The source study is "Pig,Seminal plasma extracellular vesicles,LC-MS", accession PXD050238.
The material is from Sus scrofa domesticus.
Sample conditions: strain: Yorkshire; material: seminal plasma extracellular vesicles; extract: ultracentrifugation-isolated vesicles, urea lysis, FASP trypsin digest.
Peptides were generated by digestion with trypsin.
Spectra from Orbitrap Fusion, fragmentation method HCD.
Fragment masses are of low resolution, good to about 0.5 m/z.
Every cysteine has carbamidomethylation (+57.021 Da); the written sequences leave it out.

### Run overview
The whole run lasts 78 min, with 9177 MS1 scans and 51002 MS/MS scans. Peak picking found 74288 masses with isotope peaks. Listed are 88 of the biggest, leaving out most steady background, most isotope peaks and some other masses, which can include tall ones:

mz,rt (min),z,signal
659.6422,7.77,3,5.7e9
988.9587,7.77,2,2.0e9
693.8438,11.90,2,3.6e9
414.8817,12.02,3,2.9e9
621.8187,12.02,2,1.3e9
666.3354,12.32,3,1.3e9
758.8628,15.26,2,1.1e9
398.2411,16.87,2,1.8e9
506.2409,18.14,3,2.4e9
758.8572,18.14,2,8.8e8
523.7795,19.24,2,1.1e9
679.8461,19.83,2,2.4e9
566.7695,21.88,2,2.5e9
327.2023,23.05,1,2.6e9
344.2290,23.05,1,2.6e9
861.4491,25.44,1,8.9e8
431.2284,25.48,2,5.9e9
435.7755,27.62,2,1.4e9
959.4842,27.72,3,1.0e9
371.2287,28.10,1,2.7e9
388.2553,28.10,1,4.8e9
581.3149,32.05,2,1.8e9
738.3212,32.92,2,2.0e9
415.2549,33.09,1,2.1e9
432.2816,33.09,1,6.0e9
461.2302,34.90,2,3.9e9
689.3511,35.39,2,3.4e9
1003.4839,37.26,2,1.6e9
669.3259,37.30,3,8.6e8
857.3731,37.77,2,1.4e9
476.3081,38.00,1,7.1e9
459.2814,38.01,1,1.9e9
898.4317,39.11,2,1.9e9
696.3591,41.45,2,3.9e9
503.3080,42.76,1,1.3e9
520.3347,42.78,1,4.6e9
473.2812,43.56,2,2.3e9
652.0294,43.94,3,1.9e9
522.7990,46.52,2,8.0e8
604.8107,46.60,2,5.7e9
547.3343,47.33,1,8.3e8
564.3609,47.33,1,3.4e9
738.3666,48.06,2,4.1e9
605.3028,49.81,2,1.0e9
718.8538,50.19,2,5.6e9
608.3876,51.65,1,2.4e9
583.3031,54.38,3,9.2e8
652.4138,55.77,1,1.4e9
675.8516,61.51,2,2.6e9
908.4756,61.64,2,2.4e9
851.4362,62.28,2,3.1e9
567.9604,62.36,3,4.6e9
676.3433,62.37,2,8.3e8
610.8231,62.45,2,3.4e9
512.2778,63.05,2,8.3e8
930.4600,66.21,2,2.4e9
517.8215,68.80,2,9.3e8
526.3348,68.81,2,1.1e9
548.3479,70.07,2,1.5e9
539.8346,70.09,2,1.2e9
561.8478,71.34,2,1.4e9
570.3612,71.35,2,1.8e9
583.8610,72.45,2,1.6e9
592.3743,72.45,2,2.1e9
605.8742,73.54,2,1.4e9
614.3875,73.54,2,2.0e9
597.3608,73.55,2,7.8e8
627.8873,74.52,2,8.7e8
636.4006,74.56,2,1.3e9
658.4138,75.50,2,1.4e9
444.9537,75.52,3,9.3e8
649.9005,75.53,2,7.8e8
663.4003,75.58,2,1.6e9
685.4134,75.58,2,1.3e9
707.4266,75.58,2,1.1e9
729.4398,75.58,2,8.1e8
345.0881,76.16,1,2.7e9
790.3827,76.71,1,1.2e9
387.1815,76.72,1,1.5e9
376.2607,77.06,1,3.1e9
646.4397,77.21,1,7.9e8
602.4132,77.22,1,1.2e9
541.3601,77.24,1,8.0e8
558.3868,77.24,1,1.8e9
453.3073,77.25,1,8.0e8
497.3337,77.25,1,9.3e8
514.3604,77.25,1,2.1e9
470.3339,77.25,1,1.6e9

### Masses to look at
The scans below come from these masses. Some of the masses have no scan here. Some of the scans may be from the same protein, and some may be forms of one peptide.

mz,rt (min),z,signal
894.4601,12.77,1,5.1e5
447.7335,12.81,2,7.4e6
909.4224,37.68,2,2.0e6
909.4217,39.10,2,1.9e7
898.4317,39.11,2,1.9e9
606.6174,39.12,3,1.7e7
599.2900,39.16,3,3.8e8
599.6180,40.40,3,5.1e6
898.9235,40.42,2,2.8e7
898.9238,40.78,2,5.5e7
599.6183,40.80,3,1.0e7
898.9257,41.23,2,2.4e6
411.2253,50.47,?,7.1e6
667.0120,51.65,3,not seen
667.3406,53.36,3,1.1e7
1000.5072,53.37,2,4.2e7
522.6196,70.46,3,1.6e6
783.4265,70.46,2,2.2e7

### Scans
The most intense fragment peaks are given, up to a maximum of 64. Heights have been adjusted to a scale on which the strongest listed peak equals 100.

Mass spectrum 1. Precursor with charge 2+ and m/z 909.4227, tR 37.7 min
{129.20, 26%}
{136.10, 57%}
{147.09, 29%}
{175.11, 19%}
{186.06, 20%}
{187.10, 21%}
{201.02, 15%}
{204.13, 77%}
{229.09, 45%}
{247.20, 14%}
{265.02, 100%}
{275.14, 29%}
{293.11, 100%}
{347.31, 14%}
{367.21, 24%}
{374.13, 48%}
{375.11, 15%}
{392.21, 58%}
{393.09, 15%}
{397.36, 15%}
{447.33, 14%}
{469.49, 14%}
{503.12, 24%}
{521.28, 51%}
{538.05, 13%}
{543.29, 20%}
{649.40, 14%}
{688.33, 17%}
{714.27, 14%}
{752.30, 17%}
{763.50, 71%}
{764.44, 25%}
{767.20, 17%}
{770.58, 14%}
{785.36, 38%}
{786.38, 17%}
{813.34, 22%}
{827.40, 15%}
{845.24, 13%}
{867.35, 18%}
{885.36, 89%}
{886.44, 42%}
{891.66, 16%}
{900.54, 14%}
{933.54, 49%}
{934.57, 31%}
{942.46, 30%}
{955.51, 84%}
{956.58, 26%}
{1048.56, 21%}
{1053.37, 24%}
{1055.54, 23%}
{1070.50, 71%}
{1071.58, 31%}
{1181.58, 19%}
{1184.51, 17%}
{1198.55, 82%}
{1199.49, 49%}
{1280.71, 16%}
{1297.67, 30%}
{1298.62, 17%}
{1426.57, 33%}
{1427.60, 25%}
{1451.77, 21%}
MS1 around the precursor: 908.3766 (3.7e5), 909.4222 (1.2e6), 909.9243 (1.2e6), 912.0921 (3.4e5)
Peptide: EYVEVQDGLPGAGNYGK with a sodium ion in place of a proton (+21.982 Da); the site is not settled
Assignment confidence: 90%
Source protein: Carbohydrate-binding protein AQN-1 (P26322)
Peak annotations:
| m/z | ion |
|---|---|
| 129.20 | y1-H2O |
| 136.10 | Imm-Y |
| 147.09 | y1 |
| 186.06 | y2-H2O |
| 187.10 | y2-NH3 |
| 204.13 | y2 |
| 265.02 | a2 |
| 275.14 | b2-H2O |
| 293.11 | b2 |
| 367.21 | y3 |
| 374.13 | b3-H2O |
| 375.11 | b3-H2O iso1 |
| 392.21 | b3 |
| 393.09 | b3 iso1 |
| 521.28 | b4 |
| 649.40 | y13++ or y7-NH3 |
| 763.50 | y8 or y15++ |
| 867.35 | b7-H2O |
| 885.36 | b7 |
| 886.44 | b7 iso1 |
| 900.54 | precursor-H2O++ |
| 933.54 | y10 |
| 934.57 | y10 iso1 |
| 942.46 | b8 |
| 1055.54 | b9 |
| 1070.50 | y11 |
| 1071.58 | y11 iso1 |
| 1181.58 | y12-NH3 or a11 |
| 1198.55 | y12 |
| 1199.49 | y12 iso1 |
| 1297.67 | y13 |
| 1298.62 | y13 iso1 |
| 1426.57 | y14 |
| 1427.60 | y14 iso1 |
| 1451.77 | b14 |

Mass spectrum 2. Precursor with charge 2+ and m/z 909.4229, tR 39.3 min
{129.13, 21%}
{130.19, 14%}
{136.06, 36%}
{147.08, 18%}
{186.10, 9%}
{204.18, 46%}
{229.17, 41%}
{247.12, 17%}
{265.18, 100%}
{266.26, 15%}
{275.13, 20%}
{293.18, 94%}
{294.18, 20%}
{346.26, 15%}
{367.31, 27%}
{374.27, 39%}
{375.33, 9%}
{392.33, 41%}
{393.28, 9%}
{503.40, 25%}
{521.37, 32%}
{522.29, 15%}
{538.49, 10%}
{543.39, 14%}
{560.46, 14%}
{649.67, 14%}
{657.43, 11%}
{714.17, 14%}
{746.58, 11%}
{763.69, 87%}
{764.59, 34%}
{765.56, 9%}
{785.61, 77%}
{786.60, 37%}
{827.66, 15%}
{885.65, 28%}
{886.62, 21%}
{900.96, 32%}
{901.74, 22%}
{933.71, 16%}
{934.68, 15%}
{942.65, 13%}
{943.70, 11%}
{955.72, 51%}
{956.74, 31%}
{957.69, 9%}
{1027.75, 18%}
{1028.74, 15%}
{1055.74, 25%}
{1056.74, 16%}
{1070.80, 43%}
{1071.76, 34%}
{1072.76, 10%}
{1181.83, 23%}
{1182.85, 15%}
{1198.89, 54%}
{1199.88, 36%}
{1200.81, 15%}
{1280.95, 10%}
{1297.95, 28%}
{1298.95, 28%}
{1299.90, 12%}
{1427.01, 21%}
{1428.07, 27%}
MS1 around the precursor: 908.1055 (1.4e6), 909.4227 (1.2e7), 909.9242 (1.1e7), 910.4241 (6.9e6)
The same precursor as scan 1, but 2 min later. The peaks in common include scan 1's y1, y2, y3, y10, y11, y12, y13 and y14.
Peptide: EYVEVQDGLPGAGNYGK and a sodium ion in place of a proton (+21.982 Da), position not fixed by the fragments
Assignment confidence: 90%
Source protein: Carbohydrate-binding protein AQN-1 (P26322)
Peak annotations:
| m/z | ion |
|---|---|
| 136.06 | Imm-Y |
| 147.08 | y1 |
| 204.18 | y2 |
| 265.18 | a2 |
| 275.13 | b2-H2O |
| 293.18 | b2 |
| 367.31 | y3 |
| 374.27 | b3-H2O |
| 375.33 | b3-H2O iso1 |
| 392.33 | b3 |
| 393.28 | b3 iso1 |
| 503.40 | b4-H2O |
| 521.37 | b4 |
| 522.29 | b4 iso1 |
| 538.49 | y5 |
| 649.67 | y13++ |
| 714.17 | y14++ |
| 746.58 | y8-NH3 |
| 763.69 | y8 |
| 764.59 | y8 iso1 |
| 885.65 | b7 |
| 933.71 | y10 |
| 942.65 | b8 |
| 1055.74 | b9 |
| 1056.74 | b9 iso1 |
| 1070.80 | y11 |
| 1071.76 | y11 iso1 |
| 1181.83 | a11 or y12-NH3 |
| 1198.89 | y12 |
| 1199.88 | y12 iso1 |
| 1297.95 | y13 |
| 1298.95 | y13 iso1 |
| 1427.01 | y14 |

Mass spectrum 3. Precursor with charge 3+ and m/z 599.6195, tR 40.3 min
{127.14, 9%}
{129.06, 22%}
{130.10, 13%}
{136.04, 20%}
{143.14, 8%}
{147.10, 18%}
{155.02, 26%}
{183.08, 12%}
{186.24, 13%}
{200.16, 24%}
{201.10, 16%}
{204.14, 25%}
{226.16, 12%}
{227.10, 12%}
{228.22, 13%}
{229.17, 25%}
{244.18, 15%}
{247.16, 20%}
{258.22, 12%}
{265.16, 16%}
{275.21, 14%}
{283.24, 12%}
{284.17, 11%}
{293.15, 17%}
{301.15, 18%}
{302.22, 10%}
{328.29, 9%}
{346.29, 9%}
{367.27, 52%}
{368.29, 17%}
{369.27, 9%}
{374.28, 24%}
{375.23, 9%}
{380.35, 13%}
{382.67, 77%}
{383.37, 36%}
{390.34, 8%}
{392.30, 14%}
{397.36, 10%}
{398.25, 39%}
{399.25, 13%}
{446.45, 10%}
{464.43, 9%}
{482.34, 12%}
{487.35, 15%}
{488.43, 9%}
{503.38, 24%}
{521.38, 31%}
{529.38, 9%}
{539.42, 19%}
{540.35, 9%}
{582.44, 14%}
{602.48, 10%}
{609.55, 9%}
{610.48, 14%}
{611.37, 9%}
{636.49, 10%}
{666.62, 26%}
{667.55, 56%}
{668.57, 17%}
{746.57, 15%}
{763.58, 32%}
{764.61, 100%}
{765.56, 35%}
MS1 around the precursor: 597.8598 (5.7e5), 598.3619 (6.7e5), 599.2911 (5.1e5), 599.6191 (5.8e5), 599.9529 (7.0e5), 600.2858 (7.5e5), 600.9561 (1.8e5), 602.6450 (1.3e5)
Against scan 1, this peptide measures about 20.99 Da lighter. The peaks in common include scan 1's b2, b3, y1, y2 and y3.
Peptide: EYVEVQDGLPGAGN[+0.9840]YGK
Assignment confidence: 98%
Source protein: Carbohydrate-binding protein AQN-1 (P26322)
Peak annotations:
| m/z | ion |
|---|---|
| 136.04 | Imm-Y |
| 147.10 | y1 |
| 186.24 | y2-H2O |
| 204.14 | y2 |
| 265.16 | a2 |
| 275.21 | b2-H2O |
| 293.15 | b2 |
| 367.27 | y3 |
| 368.29 | y3 iso1 |
| 382.67 | y8++ |
| 392.30 | b3 |
| 482.34 | y4 |
| 521.38 | b4 or y5-H2O |
| 539.42 | y5 |
| 540.35 | y5 iso1 |
| 610.48 | y6 |
| 667.55 | y7 |
| 668.57 | y7 iso1 |
| 764.61 | y8 |
| 765.56 | y8 iso1 |

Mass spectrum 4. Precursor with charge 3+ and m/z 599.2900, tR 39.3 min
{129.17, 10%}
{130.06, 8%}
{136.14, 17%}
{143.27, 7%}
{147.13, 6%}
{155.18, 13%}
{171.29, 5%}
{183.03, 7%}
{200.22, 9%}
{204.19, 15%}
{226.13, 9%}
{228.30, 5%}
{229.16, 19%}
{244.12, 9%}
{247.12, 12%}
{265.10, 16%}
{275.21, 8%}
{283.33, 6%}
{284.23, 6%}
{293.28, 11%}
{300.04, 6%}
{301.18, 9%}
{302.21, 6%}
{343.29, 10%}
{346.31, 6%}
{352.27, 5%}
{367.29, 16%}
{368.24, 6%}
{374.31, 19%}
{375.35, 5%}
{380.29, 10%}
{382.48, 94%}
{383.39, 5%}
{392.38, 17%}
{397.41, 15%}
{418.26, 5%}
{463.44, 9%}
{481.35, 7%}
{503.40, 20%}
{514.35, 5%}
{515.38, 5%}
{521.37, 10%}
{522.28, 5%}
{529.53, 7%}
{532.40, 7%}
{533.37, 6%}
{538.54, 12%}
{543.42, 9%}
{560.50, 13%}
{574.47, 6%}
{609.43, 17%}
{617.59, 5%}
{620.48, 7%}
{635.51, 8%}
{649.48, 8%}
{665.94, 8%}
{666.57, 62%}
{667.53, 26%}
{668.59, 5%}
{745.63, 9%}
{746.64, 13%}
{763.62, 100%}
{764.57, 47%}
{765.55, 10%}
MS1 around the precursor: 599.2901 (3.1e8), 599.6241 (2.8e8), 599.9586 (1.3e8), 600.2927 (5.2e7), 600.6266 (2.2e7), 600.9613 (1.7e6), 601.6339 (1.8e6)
Relative to scan 3, the neutral mass is about 0.99 Da lighter. Shared peaks include that scan's b2, b3, y2, y3 and y8++.
Peptide: EYVEVQDGLPGAGNYGK
Assignment confidence: 99%
Source protein: Carbohydrate-binding protein AQN-1 (P26322)
Peak annotations:
| m/z | ion |
|---|---|
| 129.17 | y1-H2O |
| 136.14 | Imm-Y |
| 204.19 | y2 |
| 275.21 | b2-H2O |
| 293.28 | b2 |
| 367.29 | y3 |
| 368.24 | y3 iso1 |
| 374.31 | b3-H2O |
| 375.35 | b3-H2O iso1 |
| 382.48 | y8++ |
| 392.38 | b3 |
| 463.44 | y4-H2O |
| 481.35 | y4 |
| 503.40 | b4-H2O |
| 521.37 | b4 |
| 538.54 | y5 |
| 609.43 | y6 |
| 620.48 | b5 |
| 649.48 | y7-NH3 or b13-H2O++ |
| 666.57 | y7 |
| 667.53 | y7 iso1 |
| 763.62 | y8 |
| 764.57 | y8 iso1 |

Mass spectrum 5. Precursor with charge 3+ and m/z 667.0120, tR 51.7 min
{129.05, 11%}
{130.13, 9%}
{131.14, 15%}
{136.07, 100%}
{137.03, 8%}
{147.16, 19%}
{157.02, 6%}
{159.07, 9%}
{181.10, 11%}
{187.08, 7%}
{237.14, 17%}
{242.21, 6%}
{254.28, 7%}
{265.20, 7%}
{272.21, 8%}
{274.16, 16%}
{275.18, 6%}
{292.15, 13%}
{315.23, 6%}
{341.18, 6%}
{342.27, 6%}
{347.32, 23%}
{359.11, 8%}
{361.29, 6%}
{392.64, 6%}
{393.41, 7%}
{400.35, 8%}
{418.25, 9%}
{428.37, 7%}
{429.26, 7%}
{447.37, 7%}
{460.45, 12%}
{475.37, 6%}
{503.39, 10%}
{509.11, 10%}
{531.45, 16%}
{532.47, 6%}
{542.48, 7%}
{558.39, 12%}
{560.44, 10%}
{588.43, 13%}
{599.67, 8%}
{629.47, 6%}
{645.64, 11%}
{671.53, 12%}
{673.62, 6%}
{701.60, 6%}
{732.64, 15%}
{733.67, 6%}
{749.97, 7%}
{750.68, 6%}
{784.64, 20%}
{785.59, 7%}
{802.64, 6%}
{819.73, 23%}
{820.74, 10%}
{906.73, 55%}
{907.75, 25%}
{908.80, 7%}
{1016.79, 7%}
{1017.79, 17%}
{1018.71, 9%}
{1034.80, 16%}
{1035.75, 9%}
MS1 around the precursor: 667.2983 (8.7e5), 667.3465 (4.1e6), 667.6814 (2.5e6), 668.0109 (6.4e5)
Peptide: LCSGIGLTYQSSSNALSIK
Assignment confidence: 99%
Source protein: Carbohydrate-binding protein AQN-1 (P26322)
Peak annotations:
| m/z | ion |
|---|---|
| 136.07 | Imm-Y |
| 147.16 | y1 |
| 274.16 | b2 |
| 347.32 | y3 |
| 361.29 | b3 |
| 400.35 | b4-H2O |
| 418.25 | b4 |
| 460.45 | y4 |
| 503.39 | a5 |
| 509.11 | y10-H2O++ |
| 531.45 | y5 or b5 |
| 560.44 | a6 |
| 588.43 | b6 |
| 599.67 | y11++ |
| 645.64 | y6 |
| 701.60 | b7 |
| 732.64 | y7 |
| 733.67 | y7 iso1 |
| 784.64 | b8-H2O |
| 785.59 | b8-H2O iso1 |
| 819.73 | y8 |
| 820.74 | y8 iso1 |
| 906.73 | y9 |
| 907.75 | y9 iso1 |
| 1034.80 | y10 |
| 1035.75 | y10 iso1 |

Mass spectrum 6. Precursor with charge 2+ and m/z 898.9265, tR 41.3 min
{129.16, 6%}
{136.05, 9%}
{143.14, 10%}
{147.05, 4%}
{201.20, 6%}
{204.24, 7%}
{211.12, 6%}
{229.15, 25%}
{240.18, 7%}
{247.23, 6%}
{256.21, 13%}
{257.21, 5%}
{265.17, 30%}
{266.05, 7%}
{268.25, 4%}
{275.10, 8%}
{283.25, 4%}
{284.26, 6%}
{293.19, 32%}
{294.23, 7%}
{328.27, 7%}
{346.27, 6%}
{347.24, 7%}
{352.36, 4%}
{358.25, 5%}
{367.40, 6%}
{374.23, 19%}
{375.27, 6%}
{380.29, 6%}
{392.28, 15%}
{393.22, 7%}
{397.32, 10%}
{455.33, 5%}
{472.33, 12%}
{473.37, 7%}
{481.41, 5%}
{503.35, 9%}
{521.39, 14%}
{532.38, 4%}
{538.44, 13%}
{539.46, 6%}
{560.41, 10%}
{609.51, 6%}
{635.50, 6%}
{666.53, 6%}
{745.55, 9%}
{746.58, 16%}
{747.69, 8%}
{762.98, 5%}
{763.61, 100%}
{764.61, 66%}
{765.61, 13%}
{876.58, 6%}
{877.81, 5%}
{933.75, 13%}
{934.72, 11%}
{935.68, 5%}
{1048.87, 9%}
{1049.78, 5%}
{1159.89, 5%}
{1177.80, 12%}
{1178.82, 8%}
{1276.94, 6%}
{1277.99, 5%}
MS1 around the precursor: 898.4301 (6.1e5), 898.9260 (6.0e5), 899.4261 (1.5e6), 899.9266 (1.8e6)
Same neutral mass as scan 3, in a different charge state. A modification may sit on another residue here, which would move the fragments between the two sites. Shared peaks include that scan's b2, b3, y2 and y3.
Peptide: EYVEVQ[+0.9840]DGLPGAGNYGK
Assignment confidence: 98%
Source protein: Carbohydrate-binding protein AQN-1 (P26322)
Peak annotations:
| m/z | ion |
|---|---|
| 136.05 | Imm-Y |
| 204.24 | y2 |
| 265.17 | a2 |
| 275.10 | b2-H2O |
| 293.19 | b2 |
| 367.40 | y3 |
| 374.23 | b3-H2O |
| 375.27 | b3-H2O iso1 |
| 392.28 | b3 |
| 481.41 | y4 |
| 503.35 | b4-H2O |
| 521.39 | b4 |
| 538.44 | y5 |
| 539.46 | y5 iso1 |
| 609.51 | y6 |
| 666.53 | y7 |
| 745.55 | y8-H2O |
| 746.58 | y8-NH3 |
| 747.69 | y8-NH3 iso1 |
| 763.61 | y8 |
| 876.58 | y9 |
| 933.75 | y10 |
| 1048.87 | y11 |
| 1049.78 | y11 iso1 |
| 1177.80 | y12 |
| 1178.82 | y12 iso1 |
| 1276.94 | y13 |
| 1277.99 | y13 iso1 |

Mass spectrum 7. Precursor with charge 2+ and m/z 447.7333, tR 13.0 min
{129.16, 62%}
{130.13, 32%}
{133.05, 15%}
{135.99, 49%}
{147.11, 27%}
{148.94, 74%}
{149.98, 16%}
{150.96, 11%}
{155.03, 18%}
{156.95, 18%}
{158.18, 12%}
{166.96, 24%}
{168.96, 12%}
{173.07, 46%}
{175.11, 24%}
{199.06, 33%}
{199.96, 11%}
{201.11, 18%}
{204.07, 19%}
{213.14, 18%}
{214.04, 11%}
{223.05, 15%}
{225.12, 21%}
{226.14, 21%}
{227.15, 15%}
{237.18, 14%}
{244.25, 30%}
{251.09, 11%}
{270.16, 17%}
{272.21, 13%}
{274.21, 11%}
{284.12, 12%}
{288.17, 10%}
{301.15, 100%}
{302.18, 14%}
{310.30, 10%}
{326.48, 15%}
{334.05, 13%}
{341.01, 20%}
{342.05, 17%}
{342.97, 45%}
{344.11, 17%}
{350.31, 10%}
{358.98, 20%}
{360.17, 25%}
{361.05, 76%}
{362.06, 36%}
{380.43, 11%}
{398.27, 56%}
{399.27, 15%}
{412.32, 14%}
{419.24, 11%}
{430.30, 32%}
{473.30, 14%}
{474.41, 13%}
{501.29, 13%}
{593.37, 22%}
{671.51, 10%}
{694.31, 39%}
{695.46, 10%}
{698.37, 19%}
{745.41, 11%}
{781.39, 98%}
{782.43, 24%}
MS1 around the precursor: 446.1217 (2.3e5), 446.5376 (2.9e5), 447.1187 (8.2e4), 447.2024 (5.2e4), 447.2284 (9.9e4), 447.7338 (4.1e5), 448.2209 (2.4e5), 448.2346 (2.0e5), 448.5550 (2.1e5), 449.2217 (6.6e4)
Peptide: ISTYEGPK
Assignment confidence: 99%
Source protein: Carbohydrate-binding protein AQN-1 (P26322)
Peak annotations:
| m/z | ion |
|---|---|
| 129.16 | y1-H2O |
| 135.99 | Imm-Y |
| 147.11 | y1 |
| 173.07 | a2 |
| 201.11 | b2 |
| 244.25 | y2 |
| 274.21 | a3 |
| 284.12 | b3-H2O or y3-NH3 |
| 301.15 | y3 |
| 430.30 | y4 |
| 593.37 | y5 |
| 694.31 | y6 |
| 695.46 | y6 iso1 |
| 781.39 | y7 |
| 782.43 | y7 iso1 |

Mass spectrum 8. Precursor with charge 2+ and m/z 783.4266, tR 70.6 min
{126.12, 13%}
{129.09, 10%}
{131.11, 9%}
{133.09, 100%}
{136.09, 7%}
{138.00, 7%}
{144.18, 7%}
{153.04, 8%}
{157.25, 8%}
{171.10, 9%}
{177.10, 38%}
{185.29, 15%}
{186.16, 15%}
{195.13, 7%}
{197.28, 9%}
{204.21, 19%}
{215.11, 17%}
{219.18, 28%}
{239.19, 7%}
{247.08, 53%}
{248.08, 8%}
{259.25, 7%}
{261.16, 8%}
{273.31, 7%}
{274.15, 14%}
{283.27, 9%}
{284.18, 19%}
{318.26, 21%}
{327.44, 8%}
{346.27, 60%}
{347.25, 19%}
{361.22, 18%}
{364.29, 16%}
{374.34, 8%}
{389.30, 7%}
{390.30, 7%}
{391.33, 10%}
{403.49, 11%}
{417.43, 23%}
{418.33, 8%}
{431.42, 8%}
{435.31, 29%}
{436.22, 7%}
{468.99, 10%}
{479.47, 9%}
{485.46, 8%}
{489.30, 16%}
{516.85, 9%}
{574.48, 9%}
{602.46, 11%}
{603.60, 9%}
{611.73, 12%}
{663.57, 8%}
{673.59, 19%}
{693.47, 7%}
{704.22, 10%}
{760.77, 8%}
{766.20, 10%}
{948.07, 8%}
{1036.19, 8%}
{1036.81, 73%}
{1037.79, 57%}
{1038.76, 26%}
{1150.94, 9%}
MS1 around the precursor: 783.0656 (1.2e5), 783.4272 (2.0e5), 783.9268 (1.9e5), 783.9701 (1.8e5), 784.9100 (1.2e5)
Peptide: VFVAIPYLN[+0.9840]LACGK
Assignment confidence: 95%
Source protein: Carbohydrate-binding protein AQN-1 (P26322)
Peak annotations:
| m/z | ion |
|---|---|
| 136.09 | Imm-Y |
| 204.21 | y2 |
| 219.18 | a2 |
| 247.08 | b2 |
| 318.26 | a3 |
| 346.27 | b3 |
| 364.29 | y3 |
| 417.43 | b4 |
| 435.31 | y4 |
| 436.22 | y4 iso1 |
| 663.57 | y6 |
| 1036.81 | y9 |
| 1037.79 | y9 iso1 |

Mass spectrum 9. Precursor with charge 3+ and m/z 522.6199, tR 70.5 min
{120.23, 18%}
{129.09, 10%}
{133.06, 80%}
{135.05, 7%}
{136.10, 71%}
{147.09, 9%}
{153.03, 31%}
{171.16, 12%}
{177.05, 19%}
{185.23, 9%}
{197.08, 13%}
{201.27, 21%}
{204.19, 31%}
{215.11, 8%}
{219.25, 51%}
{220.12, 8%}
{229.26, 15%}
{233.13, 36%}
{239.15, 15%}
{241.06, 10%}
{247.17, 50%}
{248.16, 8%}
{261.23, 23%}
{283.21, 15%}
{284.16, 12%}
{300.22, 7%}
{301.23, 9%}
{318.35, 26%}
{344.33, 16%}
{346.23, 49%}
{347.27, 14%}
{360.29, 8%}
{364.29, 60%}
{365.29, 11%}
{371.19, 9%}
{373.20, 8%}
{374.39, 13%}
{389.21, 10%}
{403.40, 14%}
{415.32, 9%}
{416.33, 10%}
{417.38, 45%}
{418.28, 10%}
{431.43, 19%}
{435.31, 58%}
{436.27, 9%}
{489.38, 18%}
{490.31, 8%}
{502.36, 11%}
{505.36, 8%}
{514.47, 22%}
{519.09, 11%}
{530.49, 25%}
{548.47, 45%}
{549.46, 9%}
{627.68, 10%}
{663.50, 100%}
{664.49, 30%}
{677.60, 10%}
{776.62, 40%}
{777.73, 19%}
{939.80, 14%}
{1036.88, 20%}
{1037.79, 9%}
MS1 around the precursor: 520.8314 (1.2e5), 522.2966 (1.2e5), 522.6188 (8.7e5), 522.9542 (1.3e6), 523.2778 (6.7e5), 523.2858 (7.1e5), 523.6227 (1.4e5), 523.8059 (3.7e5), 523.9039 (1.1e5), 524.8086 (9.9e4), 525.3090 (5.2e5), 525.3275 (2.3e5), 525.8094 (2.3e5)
Same neutral mass as scan 8, in a different charge state and at about the same time. Shared peaks include scan 8's b2, b4, y2, y3, y4 and y6.
Peptide: VFVAIPYLN[+0.9840]LACGK
Assignment confidence: 99%
Source protein: Carbohydrate-binding protein AQN-1 (P26322)
Peak annotations:
| m/z | ion |
|---|---|
| 120.23 | Imm-F |
| 136.10 | Imm-Y |
| 147.09 | y1 |
| 204.19 | y2 |
| 219.25 | a2 |
| 229.26 | b2-H2O |
| 247.17 | b2 |
| 318.35 | a3 |
| 346.23 | b3 or y3-H2O |
| 364.29 | y3 |
| 365.29 | y3 iso1 |
| 417.38 | b4 |
| 418.28 | b4 iso1 |
| 435.31 | y4 |
| 436.27 | y4 iso1 |
| 519.09 | y9++ |
| 530.49 | b5 |
| 548.47 | y5 |
| 549.46 | y5 iso1 |
| 627.68 | b6 |
| 663.50 | y6 |
| 664.49 | y6 iso1 |
| 776.62 | y7 |
| 777.73 | y7 iso1 |

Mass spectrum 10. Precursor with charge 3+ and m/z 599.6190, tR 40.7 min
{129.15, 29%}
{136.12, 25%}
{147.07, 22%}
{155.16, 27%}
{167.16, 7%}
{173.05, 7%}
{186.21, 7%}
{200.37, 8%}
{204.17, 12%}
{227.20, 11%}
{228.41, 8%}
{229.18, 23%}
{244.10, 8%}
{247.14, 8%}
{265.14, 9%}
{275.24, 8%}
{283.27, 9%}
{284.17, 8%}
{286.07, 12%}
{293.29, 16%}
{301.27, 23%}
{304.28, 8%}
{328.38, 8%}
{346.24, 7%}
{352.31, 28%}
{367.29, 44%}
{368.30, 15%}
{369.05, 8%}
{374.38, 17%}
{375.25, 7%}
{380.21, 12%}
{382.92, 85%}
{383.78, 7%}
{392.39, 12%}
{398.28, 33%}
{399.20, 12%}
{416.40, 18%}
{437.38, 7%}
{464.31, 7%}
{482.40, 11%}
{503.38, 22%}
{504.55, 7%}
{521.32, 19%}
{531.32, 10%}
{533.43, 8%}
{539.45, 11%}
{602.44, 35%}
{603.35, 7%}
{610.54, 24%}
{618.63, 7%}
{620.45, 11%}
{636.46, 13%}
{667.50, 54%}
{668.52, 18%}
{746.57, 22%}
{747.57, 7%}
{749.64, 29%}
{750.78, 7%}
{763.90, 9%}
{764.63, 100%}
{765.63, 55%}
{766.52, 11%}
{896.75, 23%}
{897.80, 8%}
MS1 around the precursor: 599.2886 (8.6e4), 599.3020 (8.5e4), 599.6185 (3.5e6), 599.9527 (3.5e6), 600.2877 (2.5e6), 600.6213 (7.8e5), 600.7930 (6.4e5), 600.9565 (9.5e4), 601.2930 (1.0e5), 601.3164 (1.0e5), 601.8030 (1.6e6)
Same precursor as scan 3 and at about the same time. Recurring here: that scan's y2, y3, y4, y5, y6, y7, y8 and y8++.
Peptide: EYVEVQDGLPGAGN[+0.9840]YGK
Assignment confidence: 98%
Source protein: Carbohydrate-binding protein AQN-1 (P26322)
Peak annotations:
| m/z | ion |
|---|---|
| 136.12 | Imm-Y |
| 147.07 | y1 |
| 186.21 | y2-H2O |
| 204.17 | y2 |
| 275.24 | b2-H2O |
| 293.29 | b2 |
| 367.29 | y3 |
| 368.30 | y3 iso1 |
| 382.92 | y8++ |
| 392.39 | b3 |
| 464.31 | y4-H2O |
| 482.40 | y4 |
| 503.38 | b4-H2O |
| 504.55 | b4-H2O iso1 |
| 521.32 | b4 |
| 539.45 | y5 |
| 602.44 | b5-H2O |
| 603.35 | b5-H2O iso1 |
| 610.54 | y6 |
| 620.45 | b5 |
| 667.50 | y7 |
| 668.52 | y7 iso1 |
| 764.63 | y8 |
| 765.63 | y8 iso1 |

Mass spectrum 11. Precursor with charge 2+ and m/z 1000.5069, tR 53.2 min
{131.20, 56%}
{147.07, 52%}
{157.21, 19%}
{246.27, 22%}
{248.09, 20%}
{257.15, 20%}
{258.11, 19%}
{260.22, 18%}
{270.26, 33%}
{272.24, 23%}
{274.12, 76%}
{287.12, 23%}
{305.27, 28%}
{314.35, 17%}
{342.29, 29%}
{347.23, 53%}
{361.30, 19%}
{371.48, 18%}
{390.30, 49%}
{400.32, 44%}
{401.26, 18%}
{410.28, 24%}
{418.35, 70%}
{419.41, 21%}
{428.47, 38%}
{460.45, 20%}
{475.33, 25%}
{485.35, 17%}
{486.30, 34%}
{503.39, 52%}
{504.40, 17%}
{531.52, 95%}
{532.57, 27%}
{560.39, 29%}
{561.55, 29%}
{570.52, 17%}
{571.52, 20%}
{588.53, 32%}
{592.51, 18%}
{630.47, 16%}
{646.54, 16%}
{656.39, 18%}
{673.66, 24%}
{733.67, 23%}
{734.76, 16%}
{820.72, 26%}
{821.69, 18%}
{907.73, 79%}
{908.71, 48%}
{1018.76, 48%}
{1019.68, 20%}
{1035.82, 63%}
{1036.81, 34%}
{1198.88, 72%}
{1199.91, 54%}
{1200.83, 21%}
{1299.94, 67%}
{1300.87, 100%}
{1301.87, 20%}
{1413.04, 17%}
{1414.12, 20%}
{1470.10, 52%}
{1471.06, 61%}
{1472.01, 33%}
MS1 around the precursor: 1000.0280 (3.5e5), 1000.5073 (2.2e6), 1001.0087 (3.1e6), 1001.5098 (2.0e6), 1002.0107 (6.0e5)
Compared with scan 5, the neutral mass is about 0.99 Da heavier. Recurring here: scan 5's b2, b3, b4, b6, y1, y3 and y4.
Peptide: LCSGIGLTYQSSSN[+0.9840]ALSIK
Assignment confidence: 95%
Source protein: Carbohydrate-binding protein AQN-1 (P26322)
Peak annotations:
| m/z | ion |
|---|---|
| 147.07 | y1 |
| 246.27 | a2 |
| 260.22 | y2 |
| 274.12 | b2 |
| 347.23 | y3 |
| 361.30 | b3 |
| 400.32 | b4-H2O |
| 418.35 | b4 |
| 419.41 | b4 iso1 |
| 460.45 | y4 |
| 531.52 | b5 or y5 |
| 560.39 | a6 |
| 570.52 | b6-H2O |
| 588.53 | b6 |
| 646.54 | y6 |
| 673.66 | a7 |
| 733.67 | y7 |
| 820.72 | y8 |
| 907.73 | y9 |
| 908.71 | y9 iso1 |
| 1035.82 | y10 |
| 1036.81 | y10 iso1 |
| 1198.88 | y11 |
| 1199.91 | y11 iso1 |
| 1299.94 | y12 |
| 1413.04 | y13 |
| 1470.10 | y14 |

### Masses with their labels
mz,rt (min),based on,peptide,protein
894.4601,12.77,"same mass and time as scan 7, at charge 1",ISTYEGPK,Carbohydrate-binding protein AQN-1 (P26322)
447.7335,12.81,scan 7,ISTYEGPK,Carbohydrate-binding protein AQN-1 (P26322)
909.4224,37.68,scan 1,EYVEVQDGLPGAGNYGK + a sodium ion in place of a proton (+21.982 Da) (site open),Carbohydrate-binding protein AQN-1 (P26322)
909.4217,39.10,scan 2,EYVEVQDGLPGAGNYGK with a sodium ion in place of a proton (+21.982 Da); the site is not settled,Carbohydrate-binding protein AQN-1 (P26322)
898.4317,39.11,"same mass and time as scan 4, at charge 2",EYVEVQDGLPGAGNYGK,Carbohydrate-binding protein AQN-1 (P26322)
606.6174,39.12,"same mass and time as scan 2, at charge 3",EYVEVQDGLPGAGNYGK with a sodium ion in place of a proton (+21.982 Da); the site is not settled,Carbohydrate-binding protein AQN-1 (P26322)
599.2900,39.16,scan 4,EYVEVQDGLPGAGNYGK,Carbohydrate-binding protein AQN-1 (P26322)
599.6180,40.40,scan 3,EYVEVQDGLPGAGN[+0.9840]YGK,Carbohydrate-binding protein AQN-1 (P26322)
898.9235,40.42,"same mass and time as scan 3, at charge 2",EYVEVQDGLPGAGN[+0.9840]YGK,Carbohydrate-binding protein AQN-1 (P26322)
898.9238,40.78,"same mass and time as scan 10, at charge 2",EYVEVQDGLPGAGN[+0.9840]YGK,Carbohydrate-binding protein AQN-1 (P26322)
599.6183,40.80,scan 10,EYVEVQDGLPGAGN[+0.9840]YGK,Carbohydrate-binding protein AQN-1 (P26322)
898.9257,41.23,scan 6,EYVEVQ[+0.9840]DGLPGAGNYGK,Carbohydrate-binding protein AQN-1 (P26322)
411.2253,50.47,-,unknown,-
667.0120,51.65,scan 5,LCSGIGLTYQSSSNALSIK,Carbohydrate-binding protein AQN-1 (P26322)
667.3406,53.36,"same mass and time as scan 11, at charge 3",LCSGIGLTYQSSSN[+0.9840]ALSIK,Carbohydrate-binding protein AQN-1 (P26322)
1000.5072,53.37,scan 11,LCSGIGLTYQSSSN[+0.9840]ALSIK,Carbohydrate-binding protein AQN-1 (P26322)
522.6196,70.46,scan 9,VFVAIPYLN[+0.9840]LACGK,Carbohydrate-binding protein AQN-1 (P26322)
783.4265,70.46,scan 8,VFVAIPYLN[+0.9840]LACGK,Carbohydrate-binding protein AQN-1 (P26322)

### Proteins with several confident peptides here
- Scans 1, 2, 3, 4, 5, 6, 7, 8, 9, 10 and 11: 4 peptides of Carbohydrate-binding protein AQN-1 (P26322). These scans cover residues 20-27 and 42-91 of its 111 residues.